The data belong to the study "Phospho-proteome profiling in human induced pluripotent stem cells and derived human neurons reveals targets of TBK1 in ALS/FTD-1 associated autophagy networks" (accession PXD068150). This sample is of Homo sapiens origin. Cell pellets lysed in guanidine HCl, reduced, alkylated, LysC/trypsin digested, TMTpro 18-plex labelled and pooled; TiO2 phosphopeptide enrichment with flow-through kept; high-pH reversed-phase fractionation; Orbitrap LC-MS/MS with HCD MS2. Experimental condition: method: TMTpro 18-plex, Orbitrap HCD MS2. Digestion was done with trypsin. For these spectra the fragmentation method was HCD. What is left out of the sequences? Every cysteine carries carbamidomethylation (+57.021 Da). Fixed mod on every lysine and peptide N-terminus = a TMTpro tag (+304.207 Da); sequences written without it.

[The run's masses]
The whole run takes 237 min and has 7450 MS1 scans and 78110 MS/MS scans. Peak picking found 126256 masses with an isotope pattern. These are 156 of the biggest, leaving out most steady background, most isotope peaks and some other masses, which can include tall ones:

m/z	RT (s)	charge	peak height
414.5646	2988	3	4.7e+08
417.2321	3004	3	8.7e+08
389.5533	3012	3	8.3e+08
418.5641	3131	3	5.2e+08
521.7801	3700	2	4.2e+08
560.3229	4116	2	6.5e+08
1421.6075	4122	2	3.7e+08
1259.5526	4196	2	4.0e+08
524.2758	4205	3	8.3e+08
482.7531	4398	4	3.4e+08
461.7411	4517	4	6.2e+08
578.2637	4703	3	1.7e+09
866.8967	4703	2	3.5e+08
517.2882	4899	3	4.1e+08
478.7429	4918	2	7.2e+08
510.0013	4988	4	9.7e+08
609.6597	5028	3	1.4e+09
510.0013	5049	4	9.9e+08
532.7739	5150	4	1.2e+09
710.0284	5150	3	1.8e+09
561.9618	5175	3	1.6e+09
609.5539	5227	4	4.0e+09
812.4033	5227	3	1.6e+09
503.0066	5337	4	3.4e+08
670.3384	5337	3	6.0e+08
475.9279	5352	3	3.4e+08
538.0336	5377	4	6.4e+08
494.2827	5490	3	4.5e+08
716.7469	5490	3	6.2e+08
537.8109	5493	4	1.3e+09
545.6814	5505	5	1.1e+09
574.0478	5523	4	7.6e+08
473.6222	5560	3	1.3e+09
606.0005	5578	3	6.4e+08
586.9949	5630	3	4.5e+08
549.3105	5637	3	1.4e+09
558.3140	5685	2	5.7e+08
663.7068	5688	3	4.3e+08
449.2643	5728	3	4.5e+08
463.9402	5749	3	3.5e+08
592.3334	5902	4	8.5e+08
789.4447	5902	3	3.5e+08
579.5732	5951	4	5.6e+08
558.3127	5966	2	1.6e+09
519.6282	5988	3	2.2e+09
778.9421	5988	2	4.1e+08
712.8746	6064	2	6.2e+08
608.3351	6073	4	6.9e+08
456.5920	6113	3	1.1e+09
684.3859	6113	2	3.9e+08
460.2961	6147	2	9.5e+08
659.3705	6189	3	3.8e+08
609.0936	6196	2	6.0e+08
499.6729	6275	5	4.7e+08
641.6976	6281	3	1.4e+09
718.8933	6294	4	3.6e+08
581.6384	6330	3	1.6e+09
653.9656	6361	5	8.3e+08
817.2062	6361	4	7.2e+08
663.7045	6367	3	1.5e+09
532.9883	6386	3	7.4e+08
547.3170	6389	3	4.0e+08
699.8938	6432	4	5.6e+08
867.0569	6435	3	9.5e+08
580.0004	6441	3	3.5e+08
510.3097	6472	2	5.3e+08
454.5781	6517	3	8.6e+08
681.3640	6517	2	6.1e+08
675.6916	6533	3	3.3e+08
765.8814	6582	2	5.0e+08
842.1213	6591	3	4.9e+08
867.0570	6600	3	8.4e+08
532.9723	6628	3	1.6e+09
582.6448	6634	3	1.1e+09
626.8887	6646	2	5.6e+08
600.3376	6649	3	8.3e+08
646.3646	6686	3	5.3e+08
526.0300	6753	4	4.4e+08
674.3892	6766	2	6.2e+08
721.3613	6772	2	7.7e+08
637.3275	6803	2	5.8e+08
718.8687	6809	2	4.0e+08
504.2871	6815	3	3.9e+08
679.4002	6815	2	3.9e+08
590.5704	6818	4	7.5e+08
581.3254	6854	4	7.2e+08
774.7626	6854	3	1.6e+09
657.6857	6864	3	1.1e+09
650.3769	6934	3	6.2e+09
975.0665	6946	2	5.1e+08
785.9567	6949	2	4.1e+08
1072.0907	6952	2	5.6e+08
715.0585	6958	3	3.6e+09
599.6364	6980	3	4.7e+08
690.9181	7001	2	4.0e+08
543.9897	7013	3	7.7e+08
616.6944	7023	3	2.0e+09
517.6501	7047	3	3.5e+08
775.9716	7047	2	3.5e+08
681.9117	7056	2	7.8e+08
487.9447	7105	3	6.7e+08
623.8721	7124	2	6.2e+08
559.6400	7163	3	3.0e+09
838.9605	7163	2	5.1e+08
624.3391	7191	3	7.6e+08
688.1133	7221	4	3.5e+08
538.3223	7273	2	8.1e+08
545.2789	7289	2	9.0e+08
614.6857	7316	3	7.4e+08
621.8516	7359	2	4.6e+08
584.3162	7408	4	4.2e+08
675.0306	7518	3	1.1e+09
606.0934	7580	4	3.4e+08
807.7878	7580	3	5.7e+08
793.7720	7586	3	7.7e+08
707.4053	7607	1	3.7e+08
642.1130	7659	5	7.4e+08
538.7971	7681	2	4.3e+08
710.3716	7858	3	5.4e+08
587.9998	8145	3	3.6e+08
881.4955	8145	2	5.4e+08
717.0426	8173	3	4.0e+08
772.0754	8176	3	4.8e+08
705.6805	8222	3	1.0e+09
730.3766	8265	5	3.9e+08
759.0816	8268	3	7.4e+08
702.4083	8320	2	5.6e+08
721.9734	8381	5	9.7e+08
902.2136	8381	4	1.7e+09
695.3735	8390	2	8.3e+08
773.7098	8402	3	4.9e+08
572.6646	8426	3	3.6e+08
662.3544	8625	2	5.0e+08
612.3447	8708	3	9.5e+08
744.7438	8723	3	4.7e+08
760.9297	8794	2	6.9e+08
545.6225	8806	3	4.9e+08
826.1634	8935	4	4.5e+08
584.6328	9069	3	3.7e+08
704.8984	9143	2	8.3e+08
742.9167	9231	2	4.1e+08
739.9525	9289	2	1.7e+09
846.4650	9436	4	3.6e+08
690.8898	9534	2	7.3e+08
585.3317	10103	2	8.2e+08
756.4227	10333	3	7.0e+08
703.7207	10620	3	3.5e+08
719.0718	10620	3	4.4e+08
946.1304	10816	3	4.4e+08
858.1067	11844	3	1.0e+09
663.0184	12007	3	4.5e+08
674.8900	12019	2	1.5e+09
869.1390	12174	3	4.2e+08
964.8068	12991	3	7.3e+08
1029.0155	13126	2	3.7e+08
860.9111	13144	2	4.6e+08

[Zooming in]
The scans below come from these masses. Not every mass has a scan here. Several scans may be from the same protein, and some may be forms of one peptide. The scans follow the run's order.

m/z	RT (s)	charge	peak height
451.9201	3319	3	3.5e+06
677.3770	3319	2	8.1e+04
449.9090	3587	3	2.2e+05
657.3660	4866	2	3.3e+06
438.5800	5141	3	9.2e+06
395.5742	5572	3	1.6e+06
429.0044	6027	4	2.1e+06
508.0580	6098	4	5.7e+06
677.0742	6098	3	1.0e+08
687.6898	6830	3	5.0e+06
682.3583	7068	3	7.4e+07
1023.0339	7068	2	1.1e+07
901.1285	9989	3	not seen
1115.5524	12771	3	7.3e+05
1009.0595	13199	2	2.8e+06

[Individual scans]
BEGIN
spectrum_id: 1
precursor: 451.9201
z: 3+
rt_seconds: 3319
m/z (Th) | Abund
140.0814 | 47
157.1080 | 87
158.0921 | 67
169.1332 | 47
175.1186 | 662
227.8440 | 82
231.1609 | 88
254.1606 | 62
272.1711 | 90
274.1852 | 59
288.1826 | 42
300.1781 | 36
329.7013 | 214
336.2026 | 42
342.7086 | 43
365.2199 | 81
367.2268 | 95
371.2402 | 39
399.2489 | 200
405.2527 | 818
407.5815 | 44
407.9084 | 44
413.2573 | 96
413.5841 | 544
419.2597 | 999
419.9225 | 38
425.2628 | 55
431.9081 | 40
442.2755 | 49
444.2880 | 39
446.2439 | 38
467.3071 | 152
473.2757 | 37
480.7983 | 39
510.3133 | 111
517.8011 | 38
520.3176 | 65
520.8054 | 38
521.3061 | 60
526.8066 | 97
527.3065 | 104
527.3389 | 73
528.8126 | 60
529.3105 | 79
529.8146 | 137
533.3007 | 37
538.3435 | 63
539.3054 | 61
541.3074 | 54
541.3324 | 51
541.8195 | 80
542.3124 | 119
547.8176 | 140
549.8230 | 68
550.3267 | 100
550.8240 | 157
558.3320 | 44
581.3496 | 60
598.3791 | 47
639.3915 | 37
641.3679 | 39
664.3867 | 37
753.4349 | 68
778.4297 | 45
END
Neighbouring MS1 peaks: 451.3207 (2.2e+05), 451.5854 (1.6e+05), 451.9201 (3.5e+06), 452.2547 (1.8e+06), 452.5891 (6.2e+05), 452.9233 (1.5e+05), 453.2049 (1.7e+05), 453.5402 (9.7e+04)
Leading candidate: RNT[+79.9663]APVRR (confident, 99%)
Protein: Tensin-2 (TNS2, Q63HR2)
Peak labels: parent-H3PO4+++ (419.26), y1 (175.12), b3-H3PO4++ (329.70), y4-NH3 (510.31), y3-NH3 (413.26), b1++ (231.16), y1-H2O (157.11), b4-H3PO4++ (365.22), y4 (527.34), y1-NH3 (158.09), y5-NH3 (581.35), b7-H3PO4++ (541.33), y5 (598.38), b2-NH3 (558.33), b2++ (288.18), parent-NH3+++ (446.24)

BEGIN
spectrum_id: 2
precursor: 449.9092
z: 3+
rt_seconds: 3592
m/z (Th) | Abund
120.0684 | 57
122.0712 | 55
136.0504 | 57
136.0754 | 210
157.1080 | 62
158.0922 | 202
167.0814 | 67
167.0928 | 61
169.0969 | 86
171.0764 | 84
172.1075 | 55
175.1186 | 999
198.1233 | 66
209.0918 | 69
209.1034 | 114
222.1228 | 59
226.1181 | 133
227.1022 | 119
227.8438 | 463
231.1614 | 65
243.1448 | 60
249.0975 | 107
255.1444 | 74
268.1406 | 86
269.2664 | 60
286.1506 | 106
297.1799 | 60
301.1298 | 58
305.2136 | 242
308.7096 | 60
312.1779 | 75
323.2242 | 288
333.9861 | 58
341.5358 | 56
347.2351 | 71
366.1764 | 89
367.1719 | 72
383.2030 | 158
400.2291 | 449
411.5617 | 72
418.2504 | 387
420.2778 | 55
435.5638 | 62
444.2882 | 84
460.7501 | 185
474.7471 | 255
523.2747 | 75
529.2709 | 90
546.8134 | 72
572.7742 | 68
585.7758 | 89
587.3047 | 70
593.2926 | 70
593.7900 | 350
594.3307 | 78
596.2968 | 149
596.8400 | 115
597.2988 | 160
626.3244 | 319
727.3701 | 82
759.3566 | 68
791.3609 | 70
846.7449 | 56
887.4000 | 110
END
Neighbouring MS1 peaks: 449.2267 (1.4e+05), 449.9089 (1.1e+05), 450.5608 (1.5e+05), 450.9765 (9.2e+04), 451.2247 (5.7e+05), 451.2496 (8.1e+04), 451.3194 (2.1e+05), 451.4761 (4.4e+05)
Leading candidate: RCTPEPQR (confident, 99%)
Protein: Arf-GAP with SH3 domain, ANK repeat and PH domain-containing protein 3 (ASAP3, Q8TDY4)
Peak labels: y1 (175.12), y3 (400.23), y5 (626.32), b5++ (474.75), intact tag (305.21), y1-NH3 (158.09), y3-NH3 (383.20), y7 (887.40), y2-NH3 (286.15), y4 (529.27), y6 (727.37), b6++ (523.27), b7++ (587.30), b1++ (231.16), y1-H2O (157.11)

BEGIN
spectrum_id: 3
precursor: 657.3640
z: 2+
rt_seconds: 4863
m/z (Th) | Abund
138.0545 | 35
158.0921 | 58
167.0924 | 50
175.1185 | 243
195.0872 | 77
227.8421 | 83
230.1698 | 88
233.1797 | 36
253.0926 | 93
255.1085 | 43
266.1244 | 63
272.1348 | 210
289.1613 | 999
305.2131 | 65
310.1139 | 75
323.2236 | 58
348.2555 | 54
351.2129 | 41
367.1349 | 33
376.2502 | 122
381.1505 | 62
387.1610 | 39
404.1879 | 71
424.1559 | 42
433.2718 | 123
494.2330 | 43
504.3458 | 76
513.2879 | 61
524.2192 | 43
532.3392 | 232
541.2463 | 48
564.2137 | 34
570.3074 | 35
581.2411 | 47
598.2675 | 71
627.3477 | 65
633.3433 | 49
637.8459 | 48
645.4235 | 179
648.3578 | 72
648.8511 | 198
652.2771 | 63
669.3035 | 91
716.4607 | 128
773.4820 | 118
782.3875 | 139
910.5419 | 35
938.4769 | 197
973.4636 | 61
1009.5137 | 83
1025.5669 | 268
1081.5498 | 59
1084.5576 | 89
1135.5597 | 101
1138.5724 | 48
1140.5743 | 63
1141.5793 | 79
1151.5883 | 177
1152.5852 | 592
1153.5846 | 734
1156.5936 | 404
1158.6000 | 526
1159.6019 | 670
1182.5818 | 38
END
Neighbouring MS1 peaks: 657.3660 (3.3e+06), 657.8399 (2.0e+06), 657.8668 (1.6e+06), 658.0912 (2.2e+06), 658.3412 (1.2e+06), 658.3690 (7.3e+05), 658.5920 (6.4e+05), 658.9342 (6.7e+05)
Leading candidate: AGVLAGHDNR (confident, 99%)
Protein: Guanine nucleotide-binding protein G(I)/G(S)/G(T) subunit beta-2 (GNB2, P62879) (or a close relative)
Peak labels: y2 (289.16), b8 (1025.57), y1 (175.12), b3 (532.34), y2-NH3 (272.13), parent-NH3++ (648.85), y9 (938.48), b4 (645.42), y7 (782.39), b5 (716.46), b2 (433.27), b1 (376.25), b6 (773.48), internal HD (253.09), y6 (669.30), internal GH (195.09), a3 (504.35), internal GHD (310.11), parent-H2O++ (648.36), y5 (598.27), y3 (404.19), intact tag (305.21), y6-NH3 (652.28), internal AGH (266.12), internal AGHD (381.15), b8++ (513.29), y1-NH3 (158.09), a1 (348.26), internal GH-CO (167.09), y4 (541.25), y5-NH3 (581.24), y4-NH3 (524.22), internal GHDN (424.16), y3-NH3 (387.16), b9++ (570.31), b7 (910.54), internal HDN (367.13)

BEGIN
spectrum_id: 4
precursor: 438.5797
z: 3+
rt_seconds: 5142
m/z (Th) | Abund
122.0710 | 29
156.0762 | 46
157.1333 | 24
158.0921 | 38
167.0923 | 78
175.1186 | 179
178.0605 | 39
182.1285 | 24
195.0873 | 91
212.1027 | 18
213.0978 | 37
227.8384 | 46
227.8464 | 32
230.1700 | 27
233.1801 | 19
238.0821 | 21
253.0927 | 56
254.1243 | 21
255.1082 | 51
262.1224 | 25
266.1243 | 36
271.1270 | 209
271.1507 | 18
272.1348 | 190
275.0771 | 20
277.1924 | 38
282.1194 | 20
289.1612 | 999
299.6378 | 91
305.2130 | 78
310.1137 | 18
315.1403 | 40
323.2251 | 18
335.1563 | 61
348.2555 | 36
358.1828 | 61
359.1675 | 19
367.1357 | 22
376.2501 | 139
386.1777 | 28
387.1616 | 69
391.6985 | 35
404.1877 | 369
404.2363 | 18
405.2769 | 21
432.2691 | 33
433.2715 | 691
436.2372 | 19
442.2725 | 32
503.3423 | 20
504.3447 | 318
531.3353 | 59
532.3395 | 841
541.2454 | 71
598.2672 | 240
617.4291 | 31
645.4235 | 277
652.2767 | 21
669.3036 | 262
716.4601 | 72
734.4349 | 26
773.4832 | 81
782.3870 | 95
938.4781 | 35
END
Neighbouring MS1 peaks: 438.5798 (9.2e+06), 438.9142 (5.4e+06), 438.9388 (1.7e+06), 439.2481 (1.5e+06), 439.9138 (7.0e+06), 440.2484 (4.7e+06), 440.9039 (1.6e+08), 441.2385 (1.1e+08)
The same neutral mass as scan 3, in a different charge state, but 5 min later. Recurring here: scan 3's y1, y2, y3, y4, y5, y6, y7 and y9.
Leading candidate: AGVLAGHDNR (confident, 99%)
Protein: Guanine nucleotide-binding protein G(I)/G(S)/G(T) subunit beta-2 (GNB2, P62879) (or a close relative)
Peak labels: y2 (289.16), b3 (532.34), b2 (433.27), y3 (404.19), a3 (504.34), b4 (645.42), y6 (669.30), y5 (598.27), y4++ (271.13), y2-NH3 (272.13), y1 (175.12), b1 (376.25), y7 (782.39), y5++ (299.64), internal GH (195.09), b6 (773.48), internal GH-CO (167.09), intact tag (305.21), b5 (716.46), y4 (541.25), y3-NH3 (387.16), y6++ (335.16), internal HD (253.09), y1-NH3 (158.09), internal AGH (266.12), a1 (348.26), y9 (938.48), y7++ (391.70), a4 (617.43), y3-H2O (386.18), y4-H2O++ (262.12), internal HDN (367.14), y6-NH3 (652.28), a2 (405.28), internal GHD (310.11), y2-H2O (271.15)

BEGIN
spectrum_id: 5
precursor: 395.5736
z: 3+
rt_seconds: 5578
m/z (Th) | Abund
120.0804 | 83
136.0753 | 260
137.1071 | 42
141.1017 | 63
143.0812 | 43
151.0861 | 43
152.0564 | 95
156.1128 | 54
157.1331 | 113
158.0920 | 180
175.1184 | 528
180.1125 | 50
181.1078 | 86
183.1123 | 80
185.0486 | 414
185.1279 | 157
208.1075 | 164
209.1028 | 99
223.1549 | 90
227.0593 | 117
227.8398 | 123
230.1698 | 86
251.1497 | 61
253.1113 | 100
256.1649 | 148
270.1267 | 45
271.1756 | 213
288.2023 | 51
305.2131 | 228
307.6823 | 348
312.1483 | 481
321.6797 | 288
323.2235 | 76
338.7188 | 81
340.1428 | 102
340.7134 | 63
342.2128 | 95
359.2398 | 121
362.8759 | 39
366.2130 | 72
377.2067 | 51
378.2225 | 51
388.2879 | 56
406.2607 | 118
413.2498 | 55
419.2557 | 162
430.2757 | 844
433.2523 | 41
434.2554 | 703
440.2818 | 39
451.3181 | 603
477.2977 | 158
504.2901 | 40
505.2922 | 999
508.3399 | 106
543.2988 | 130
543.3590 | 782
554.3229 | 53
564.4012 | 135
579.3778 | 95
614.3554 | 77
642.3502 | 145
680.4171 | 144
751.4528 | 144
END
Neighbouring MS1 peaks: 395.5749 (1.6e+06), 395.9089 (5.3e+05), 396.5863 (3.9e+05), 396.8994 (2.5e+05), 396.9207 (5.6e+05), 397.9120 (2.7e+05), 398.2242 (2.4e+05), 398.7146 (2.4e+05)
Leading candidate: EAHLAALR (confident, 99%)
Protein: Stathmin-3 (STMN3, Q9NZ72)
Peak labels: b2 (505.29), y4 (430.28), y5 (543.36), b1 (434.26), y1 (175.12), b3++ (321.68), intact tag (305.21), y2-NH3 (271.18), y1-NH3 (158.09), a2 (477.30), internal LA (185.13), internal LAA (256.16), b3 (642.35), y7 (751.45), y6 (680.42), y3 (359.24), a1 (406.26), internal LA-CO (157.13), internal AH (209.10), y3-NH3 (342.21), internal HL-CO (223.15), internal AH-CO (181.11), a3 (614.36), y6++ (340.71), internal HL (251.15), y4-NH3 (413.25), y2 (288.20), b4++ (378.22), internal AA (143.08)

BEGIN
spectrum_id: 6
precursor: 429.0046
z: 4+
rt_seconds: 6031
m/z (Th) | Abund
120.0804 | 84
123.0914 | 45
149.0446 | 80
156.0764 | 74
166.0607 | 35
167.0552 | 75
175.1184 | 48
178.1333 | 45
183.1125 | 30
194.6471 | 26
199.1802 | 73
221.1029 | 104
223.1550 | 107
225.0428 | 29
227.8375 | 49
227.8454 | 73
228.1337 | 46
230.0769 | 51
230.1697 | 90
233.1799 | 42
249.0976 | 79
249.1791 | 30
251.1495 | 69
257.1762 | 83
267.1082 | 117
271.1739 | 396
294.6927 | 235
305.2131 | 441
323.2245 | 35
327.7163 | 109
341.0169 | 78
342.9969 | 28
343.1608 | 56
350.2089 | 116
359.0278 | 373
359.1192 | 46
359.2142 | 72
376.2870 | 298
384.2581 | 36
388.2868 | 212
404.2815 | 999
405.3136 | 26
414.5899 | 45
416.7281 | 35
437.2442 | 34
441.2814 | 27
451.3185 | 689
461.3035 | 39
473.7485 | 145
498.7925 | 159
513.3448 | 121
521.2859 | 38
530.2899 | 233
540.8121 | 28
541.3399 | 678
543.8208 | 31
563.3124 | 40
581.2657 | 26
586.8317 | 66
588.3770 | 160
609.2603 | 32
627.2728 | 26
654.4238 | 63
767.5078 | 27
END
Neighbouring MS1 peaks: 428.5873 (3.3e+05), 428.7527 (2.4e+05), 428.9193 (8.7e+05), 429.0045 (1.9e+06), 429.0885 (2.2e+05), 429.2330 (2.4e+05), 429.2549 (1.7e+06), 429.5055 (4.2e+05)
Leading candidate: VHILNDEHK (confident, 99%)
Protein: Helicase ARIP4 (RAD54L2, Q9Y4B4)
Peak labels: b1 (404.28), y1 (451.32), b2 (541.34), intact tag (305.21), b2++ (271.17), a1 (376.29), y2++ (294.69), y6++ (530.29), y2 (588.38), b6++ (498.79), y5++ (473.75), a2 (513.34), internal EH (267.11), y3-H2O++ (350.21), b3++ (327.72), internal HI-CO (223.16), internal EH-H2O (249.10), y3++ (359.21), internal HI (251.15), y7++ (586.83), b3 (654.42), internal LND (343.16), internal ND (230.08), internal LN (228.13), internal NDE (359.12), b7++ (563.31), y6-H2O++ (521.29), b4++ (384.26), y4++ (416.73), y8+++ (437.24), b4 (767.51), b5++ (441.28)

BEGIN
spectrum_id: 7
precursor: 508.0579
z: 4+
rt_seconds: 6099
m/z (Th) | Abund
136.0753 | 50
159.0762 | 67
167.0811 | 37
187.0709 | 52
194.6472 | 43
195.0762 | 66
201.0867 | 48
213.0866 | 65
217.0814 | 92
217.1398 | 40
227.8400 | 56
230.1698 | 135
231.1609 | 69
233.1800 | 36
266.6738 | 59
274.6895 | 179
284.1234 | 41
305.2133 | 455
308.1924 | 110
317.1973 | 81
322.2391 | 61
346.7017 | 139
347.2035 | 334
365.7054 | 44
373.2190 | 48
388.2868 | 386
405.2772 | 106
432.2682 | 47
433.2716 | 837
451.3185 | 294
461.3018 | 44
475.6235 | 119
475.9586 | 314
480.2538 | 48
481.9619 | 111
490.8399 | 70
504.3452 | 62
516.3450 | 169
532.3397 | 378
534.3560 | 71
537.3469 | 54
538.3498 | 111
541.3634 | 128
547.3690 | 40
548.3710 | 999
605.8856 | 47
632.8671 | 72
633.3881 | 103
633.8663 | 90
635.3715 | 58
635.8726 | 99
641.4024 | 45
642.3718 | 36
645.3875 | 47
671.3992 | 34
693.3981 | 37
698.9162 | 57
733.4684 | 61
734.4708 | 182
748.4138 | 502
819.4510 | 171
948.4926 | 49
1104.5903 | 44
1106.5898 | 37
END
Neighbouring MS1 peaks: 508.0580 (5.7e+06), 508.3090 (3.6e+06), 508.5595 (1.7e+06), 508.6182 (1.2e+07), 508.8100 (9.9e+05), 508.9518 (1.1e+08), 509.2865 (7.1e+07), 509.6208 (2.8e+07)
Leading candidate: QVTDAETKPK (confident, 99%)
Protein: Mitotic checkpoint protein BUB3 (BUB3, O43684)
Peak labels: y2 (548.37), b1 (433.27), b4 (748.41), intact tag (305.21), b2 (532.34), y1 (451.32), y2++ (274.69), b5 (819.45), internal TK-H2O (516.35), y4++ (541.36), a1 (405.28), b3 (633.39), internal TD (217.08), internal TK (534.36), y3++ (490.84), internal DA-CO (159.08), a2 (504.35), y7++ (698.92), internal DA (187.07), b6 (948.49), internal AE (201.09), y5++ (605.89), y6++ (641.40)

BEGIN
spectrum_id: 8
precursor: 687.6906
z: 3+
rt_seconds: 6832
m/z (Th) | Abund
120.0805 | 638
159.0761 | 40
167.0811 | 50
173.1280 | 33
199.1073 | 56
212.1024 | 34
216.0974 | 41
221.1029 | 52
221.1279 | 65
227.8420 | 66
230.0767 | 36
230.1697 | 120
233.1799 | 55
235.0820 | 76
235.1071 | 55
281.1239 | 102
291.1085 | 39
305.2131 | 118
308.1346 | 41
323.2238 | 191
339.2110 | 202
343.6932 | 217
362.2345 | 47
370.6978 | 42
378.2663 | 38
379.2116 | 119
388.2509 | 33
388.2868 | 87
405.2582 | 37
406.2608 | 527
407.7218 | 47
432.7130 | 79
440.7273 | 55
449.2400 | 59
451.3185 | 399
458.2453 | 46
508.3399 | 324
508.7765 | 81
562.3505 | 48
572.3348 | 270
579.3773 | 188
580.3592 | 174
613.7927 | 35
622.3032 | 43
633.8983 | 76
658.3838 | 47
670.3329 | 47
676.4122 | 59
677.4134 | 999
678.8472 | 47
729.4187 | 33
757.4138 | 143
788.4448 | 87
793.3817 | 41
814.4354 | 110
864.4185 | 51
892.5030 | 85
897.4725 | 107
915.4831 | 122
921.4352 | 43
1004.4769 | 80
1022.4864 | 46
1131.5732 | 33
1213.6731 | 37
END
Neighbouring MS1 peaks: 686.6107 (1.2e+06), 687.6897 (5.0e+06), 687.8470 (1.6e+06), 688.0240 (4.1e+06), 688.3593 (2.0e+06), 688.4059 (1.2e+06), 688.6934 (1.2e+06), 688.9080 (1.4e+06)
Leading candidate: TP[+15.9949]CNAGTFSQPEK (leaning, 75%)
Protein: Mitotic checkpoint protein BUB3 (BUB3, O43684), if the peptide is right
Peak labels: y3 (677.41), imm. F (120.08), b1 (406.26), y1 (451.32), y3++ (339.21), y2 (580.36), intact tag (305.21), y4-NH3 (788.44), y5 (892.50), b7-H2O (1004.48), internal FS (235.11), b5 (864.42), y2-H2O (562.35), b7 (1022.49), b6 (921.44), internal SQ (216.10), b4 (793.38), internal GT (159.08), a1 (378.27)

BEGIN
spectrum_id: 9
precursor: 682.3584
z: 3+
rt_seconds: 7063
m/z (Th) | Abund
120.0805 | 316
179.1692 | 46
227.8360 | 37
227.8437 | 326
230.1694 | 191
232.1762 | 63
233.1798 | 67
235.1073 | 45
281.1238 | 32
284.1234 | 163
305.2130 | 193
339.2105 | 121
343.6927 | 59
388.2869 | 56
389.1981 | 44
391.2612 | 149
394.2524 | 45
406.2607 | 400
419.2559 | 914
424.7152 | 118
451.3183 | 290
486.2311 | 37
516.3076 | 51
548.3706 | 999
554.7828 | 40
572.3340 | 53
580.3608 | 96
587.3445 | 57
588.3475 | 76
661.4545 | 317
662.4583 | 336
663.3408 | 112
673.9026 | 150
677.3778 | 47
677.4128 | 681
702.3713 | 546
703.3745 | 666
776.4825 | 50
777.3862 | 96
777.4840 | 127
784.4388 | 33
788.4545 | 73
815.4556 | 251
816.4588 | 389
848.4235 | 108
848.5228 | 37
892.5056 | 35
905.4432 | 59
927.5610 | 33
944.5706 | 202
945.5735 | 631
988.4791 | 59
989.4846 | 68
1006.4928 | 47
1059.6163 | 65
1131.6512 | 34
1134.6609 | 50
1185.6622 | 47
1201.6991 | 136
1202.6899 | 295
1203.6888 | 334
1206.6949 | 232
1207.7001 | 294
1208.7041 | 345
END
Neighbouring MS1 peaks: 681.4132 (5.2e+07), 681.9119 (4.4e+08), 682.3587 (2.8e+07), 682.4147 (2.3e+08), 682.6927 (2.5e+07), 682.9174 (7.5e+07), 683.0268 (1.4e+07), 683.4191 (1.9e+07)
Leading candidate: TPCNAGTFSQPEK (confident, 99%)
Protein: Mitotic checkpoint protein BUB3 (BUB3, O43684)
Peak labels: y3 (677.41), b1 (406.26), imm. F (120.08), y1 (451.32), intact tag (305.21), y3++ (339.21), b3 (663.34), b5 (848.42), b4 (777.39), y2 (580.36), b7-H2O iso1 (989.48), b7-H2O (988.48), b6 (905.44), b7 (1006.49), y5 (892.51)
Probably co-isolated: NPADLPK, charge 2, m/z 681.91; its peaks: b2 (516.31), y2 (548.37), b3 (587.34), y3 (661.45), b4 (702.37), y4 (776.48), b5 (815.46), y6 (944.57)

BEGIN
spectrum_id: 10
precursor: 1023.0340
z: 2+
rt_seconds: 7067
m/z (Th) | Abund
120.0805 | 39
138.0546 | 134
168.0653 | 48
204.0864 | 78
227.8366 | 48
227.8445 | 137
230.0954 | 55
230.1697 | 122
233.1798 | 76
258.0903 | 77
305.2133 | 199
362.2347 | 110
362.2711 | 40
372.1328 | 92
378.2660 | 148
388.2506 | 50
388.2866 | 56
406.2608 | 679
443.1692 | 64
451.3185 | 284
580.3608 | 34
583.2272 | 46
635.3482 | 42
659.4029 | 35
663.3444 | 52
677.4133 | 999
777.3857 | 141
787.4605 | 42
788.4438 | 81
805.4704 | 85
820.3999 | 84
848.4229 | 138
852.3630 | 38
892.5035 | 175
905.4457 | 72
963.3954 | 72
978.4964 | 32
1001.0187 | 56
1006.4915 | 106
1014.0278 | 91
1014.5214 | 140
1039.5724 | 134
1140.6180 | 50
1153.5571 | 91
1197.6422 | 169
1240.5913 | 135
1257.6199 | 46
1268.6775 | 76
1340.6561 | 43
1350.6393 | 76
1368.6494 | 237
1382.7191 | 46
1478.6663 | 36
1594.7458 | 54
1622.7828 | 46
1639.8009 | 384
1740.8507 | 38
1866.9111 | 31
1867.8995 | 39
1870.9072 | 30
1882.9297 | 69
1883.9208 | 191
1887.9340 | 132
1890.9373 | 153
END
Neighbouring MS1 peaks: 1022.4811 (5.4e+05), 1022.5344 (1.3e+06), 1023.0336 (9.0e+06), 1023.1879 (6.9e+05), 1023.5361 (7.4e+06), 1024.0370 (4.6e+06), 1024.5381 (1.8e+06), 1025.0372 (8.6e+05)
Same neutral mass as scan 9, at another charge and at about the same time. The peaks in common include scan 9's b4, b5, b6, b7, y1, y2, y3 and y5.
Leading candidate: TPCNAGTFSQPEK (confident, 99%)
Protein: Mitotic checkpoint protein BUB3 (BUB3, O43684)
Peak labels: y3 (677.41), b1 (406.26), y12 (1639.80), y1 (451.32), b10 (1368.65), intact tag (305.21), y5 (892.50), y8 (1197.64), a1 (378.27), b4 (777.39), parent-NH3++ (1014.52), b5 (848.42), b9 (1240.59), y6 (1039.57), b7 (1006.49), internal PCN (372.13), parent-H2O++ (1014.03), b8 (1153.56), y4 (805.47), y12++ (820.40), y4-NH3 (788.44), internal PC (258.09), y9 (1268.68), b10-H2O (1350.64), b6 (905.45), internal PCNA (443.17), internal PC-CO (230.10), b12 (1594.75), b3 (663.34), y7 (1140.62), y10 (1382.72), y12-NH3 (1622.78), a10 (1340.66), a3 (635.35), y4-H2O (787.46), imm. F (120.08), y3-H2O (659.40), y2 (580.36), a7 (978.50)

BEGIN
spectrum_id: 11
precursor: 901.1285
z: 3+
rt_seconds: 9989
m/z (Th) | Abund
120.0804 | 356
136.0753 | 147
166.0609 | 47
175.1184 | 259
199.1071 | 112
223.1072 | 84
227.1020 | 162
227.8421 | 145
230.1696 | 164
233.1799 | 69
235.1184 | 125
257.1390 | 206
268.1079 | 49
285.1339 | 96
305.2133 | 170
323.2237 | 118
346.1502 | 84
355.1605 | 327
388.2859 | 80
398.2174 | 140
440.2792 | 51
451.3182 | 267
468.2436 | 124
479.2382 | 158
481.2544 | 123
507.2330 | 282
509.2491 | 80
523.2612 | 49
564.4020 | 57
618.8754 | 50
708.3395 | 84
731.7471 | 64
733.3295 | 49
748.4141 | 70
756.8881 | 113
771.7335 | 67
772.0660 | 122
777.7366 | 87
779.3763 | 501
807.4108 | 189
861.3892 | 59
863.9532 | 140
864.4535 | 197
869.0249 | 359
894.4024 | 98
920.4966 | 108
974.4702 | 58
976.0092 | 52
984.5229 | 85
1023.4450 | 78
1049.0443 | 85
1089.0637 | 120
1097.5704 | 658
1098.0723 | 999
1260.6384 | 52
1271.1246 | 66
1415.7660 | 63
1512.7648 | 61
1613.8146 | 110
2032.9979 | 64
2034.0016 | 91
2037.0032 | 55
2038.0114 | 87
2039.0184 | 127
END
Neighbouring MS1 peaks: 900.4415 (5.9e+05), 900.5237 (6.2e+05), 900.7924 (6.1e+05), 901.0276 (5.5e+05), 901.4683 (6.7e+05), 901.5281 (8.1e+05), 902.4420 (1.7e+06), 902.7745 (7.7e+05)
Leading candidate: HPEQLLS[+79.9663]GKEDAANNYAR (confident, 99%)
Protein: Tubulin alpha chain-like 3 (TUBAL3, A6NHL2)
Peak labels: y7 (779.38), internal PEQ (355.16), y1 (175.12), intact tag (305.21), imm. Y (136.08), internal PEQL (468.24), y11++ (756.89), y8 (894.40), y15 (2034.00), y6 (708.34), y9 (1023.45), internal KEDA (748.41), y11 (1512.76), y4 (523.26)

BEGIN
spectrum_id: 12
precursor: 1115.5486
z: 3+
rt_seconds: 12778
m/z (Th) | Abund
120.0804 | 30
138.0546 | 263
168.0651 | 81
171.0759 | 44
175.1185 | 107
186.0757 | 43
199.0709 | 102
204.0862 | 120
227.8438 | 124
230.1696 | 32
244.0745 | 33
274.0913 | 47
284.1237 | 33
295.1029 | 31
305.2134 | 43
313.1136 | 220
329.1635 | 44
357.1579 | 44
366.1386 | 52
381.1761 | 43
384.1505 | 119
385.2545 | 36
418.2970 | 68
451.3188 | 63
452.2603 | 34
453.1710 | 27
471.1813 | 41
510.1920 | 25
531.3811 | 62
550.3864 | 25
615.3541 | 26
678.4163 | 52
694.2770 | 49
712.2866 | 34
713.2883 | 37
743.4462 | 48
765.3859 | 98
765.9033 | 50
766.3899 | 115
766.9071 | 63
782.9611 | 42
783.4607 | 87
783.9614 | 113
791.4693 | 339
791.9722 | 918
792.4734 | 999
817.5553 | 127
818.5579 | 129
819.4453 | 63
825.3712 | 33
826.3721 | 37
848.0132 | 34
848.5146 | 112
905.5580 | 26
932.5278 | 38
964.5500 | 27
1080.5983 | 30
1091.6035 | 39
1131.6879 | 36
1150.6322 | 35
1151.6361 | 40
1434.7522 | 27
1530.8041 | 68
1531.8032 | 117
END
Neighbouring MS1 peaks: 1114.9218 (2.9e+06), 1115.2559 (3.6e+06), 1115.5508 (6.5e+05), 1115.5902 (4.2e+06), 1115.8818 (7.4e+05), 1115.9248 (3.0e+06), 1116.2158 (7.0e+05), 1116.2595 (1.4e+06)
Leading candidate: IIM[+15.9949]IGDGATDM[+15.9949]EACPPADAFIGFGGNVIR (fairly confident, 90%)
Protein: Phosphoserine phosphatase (PSPH, P78330)
Peak labels: y15 iso1 (1531.80), b5 (848.51), y1 (175.12), y15 (1530.80), b1 (418.30), y8 (819.45), b2 (531.38), b3 (678.42), y15++ (765.90), intact tag (305.21), y11 iso1 (1151.64), b8 (1091.60), y9 (932.53), y11 (1150.63), imm. F (120.08), y6 (615.35)

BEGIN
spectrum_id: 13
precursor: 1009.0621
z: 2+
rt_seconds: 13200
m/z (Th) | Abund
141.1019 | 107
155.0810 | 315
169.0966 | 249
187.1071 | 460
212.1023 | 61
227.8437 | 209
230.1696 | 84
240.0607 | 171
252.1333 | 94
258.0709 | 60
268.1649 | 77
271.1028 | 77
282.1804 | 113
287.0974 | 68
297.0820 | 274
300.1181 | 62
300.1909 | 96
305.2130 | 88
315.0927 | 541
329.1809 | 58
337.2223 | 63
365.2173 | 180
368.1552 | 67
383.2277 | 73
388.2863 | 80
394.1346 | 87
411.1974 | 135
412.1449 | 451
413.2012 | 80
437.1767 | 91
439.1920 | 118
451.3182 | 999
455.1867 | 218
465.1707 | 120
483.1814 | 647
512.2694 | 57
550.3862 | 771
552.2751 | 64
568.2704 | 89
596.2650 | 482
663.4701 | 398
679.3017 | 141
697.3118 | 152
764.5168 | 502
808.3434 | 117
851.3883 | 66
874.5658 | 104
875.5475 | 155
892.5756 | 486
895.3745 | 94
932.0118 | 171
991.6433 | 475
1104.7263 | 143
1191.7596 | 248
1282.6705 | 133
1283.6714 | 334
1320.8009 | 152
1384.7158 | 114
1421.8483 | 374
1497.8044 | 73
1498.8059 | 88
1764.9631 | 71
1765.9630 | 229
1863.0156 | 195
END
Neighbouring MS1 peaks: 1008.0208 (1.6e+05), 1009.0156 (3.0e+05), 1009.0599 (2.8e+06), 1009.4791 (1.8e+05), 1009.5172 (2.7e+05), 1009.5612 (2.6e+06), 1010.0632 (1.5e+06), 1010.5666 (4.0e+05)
Leading candidate: unidentified

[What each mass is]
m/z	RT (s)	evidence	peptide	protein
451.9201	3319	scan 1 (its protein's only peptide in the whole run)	RNT[+79.9663]APVRR	TNS2 (rests on one peptide)
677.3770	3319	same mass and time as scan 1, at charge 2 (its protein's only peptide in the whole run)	RNT[+79.9663]APVRR	TNS2 (rests on one peptide)
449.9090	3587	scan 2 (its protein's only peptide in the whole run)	RCTPEPQR	ASAP3 (rests on one peptide)
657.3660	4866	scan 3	AGVLAGHDNR	GNB2 (or a close relative)
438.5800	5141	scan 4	AGVLAGHDNR	GNB2 (or a close relative)
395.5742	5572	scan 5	EAHLAALR	STMN3
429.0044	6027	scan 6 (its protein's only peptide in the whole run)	VHILNDEHK	RAD54L2 (rests on one peptide)
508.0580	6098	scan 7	QVTDAETKPK	BUB3
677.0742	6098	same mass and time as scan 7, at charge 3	QVTDAETKPK	BUB3
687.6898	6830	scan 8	TP[+15.9949]CNAGTFSQPEK (uncertain)	BUB3, if the peptide is right
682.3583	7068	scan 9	TPCNAGTFSQPEK	BUB3
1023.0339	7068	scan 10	TPCNAGTFSQPEK	BUB3
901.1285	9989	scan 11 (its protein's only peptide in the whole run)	HPEQLLS[+79.9663]GKEDAANNYAR	TUBAL3 (rests on one peptide)
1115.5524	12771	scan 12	IIM[+15.9949]IGDGATDM[+15.9949]EACPPADAFIGFGGNVIR	PSPH
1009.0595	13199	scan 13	unlabelled	-

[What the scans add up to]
- Scans 7, 9 and 10: 2 peptides of Mitotic checkpoint protein BUB3 (BUB3, O43684). These scans cover residues 127-139 and 315-324 of its 328 residues. Scan 8 may belong here too.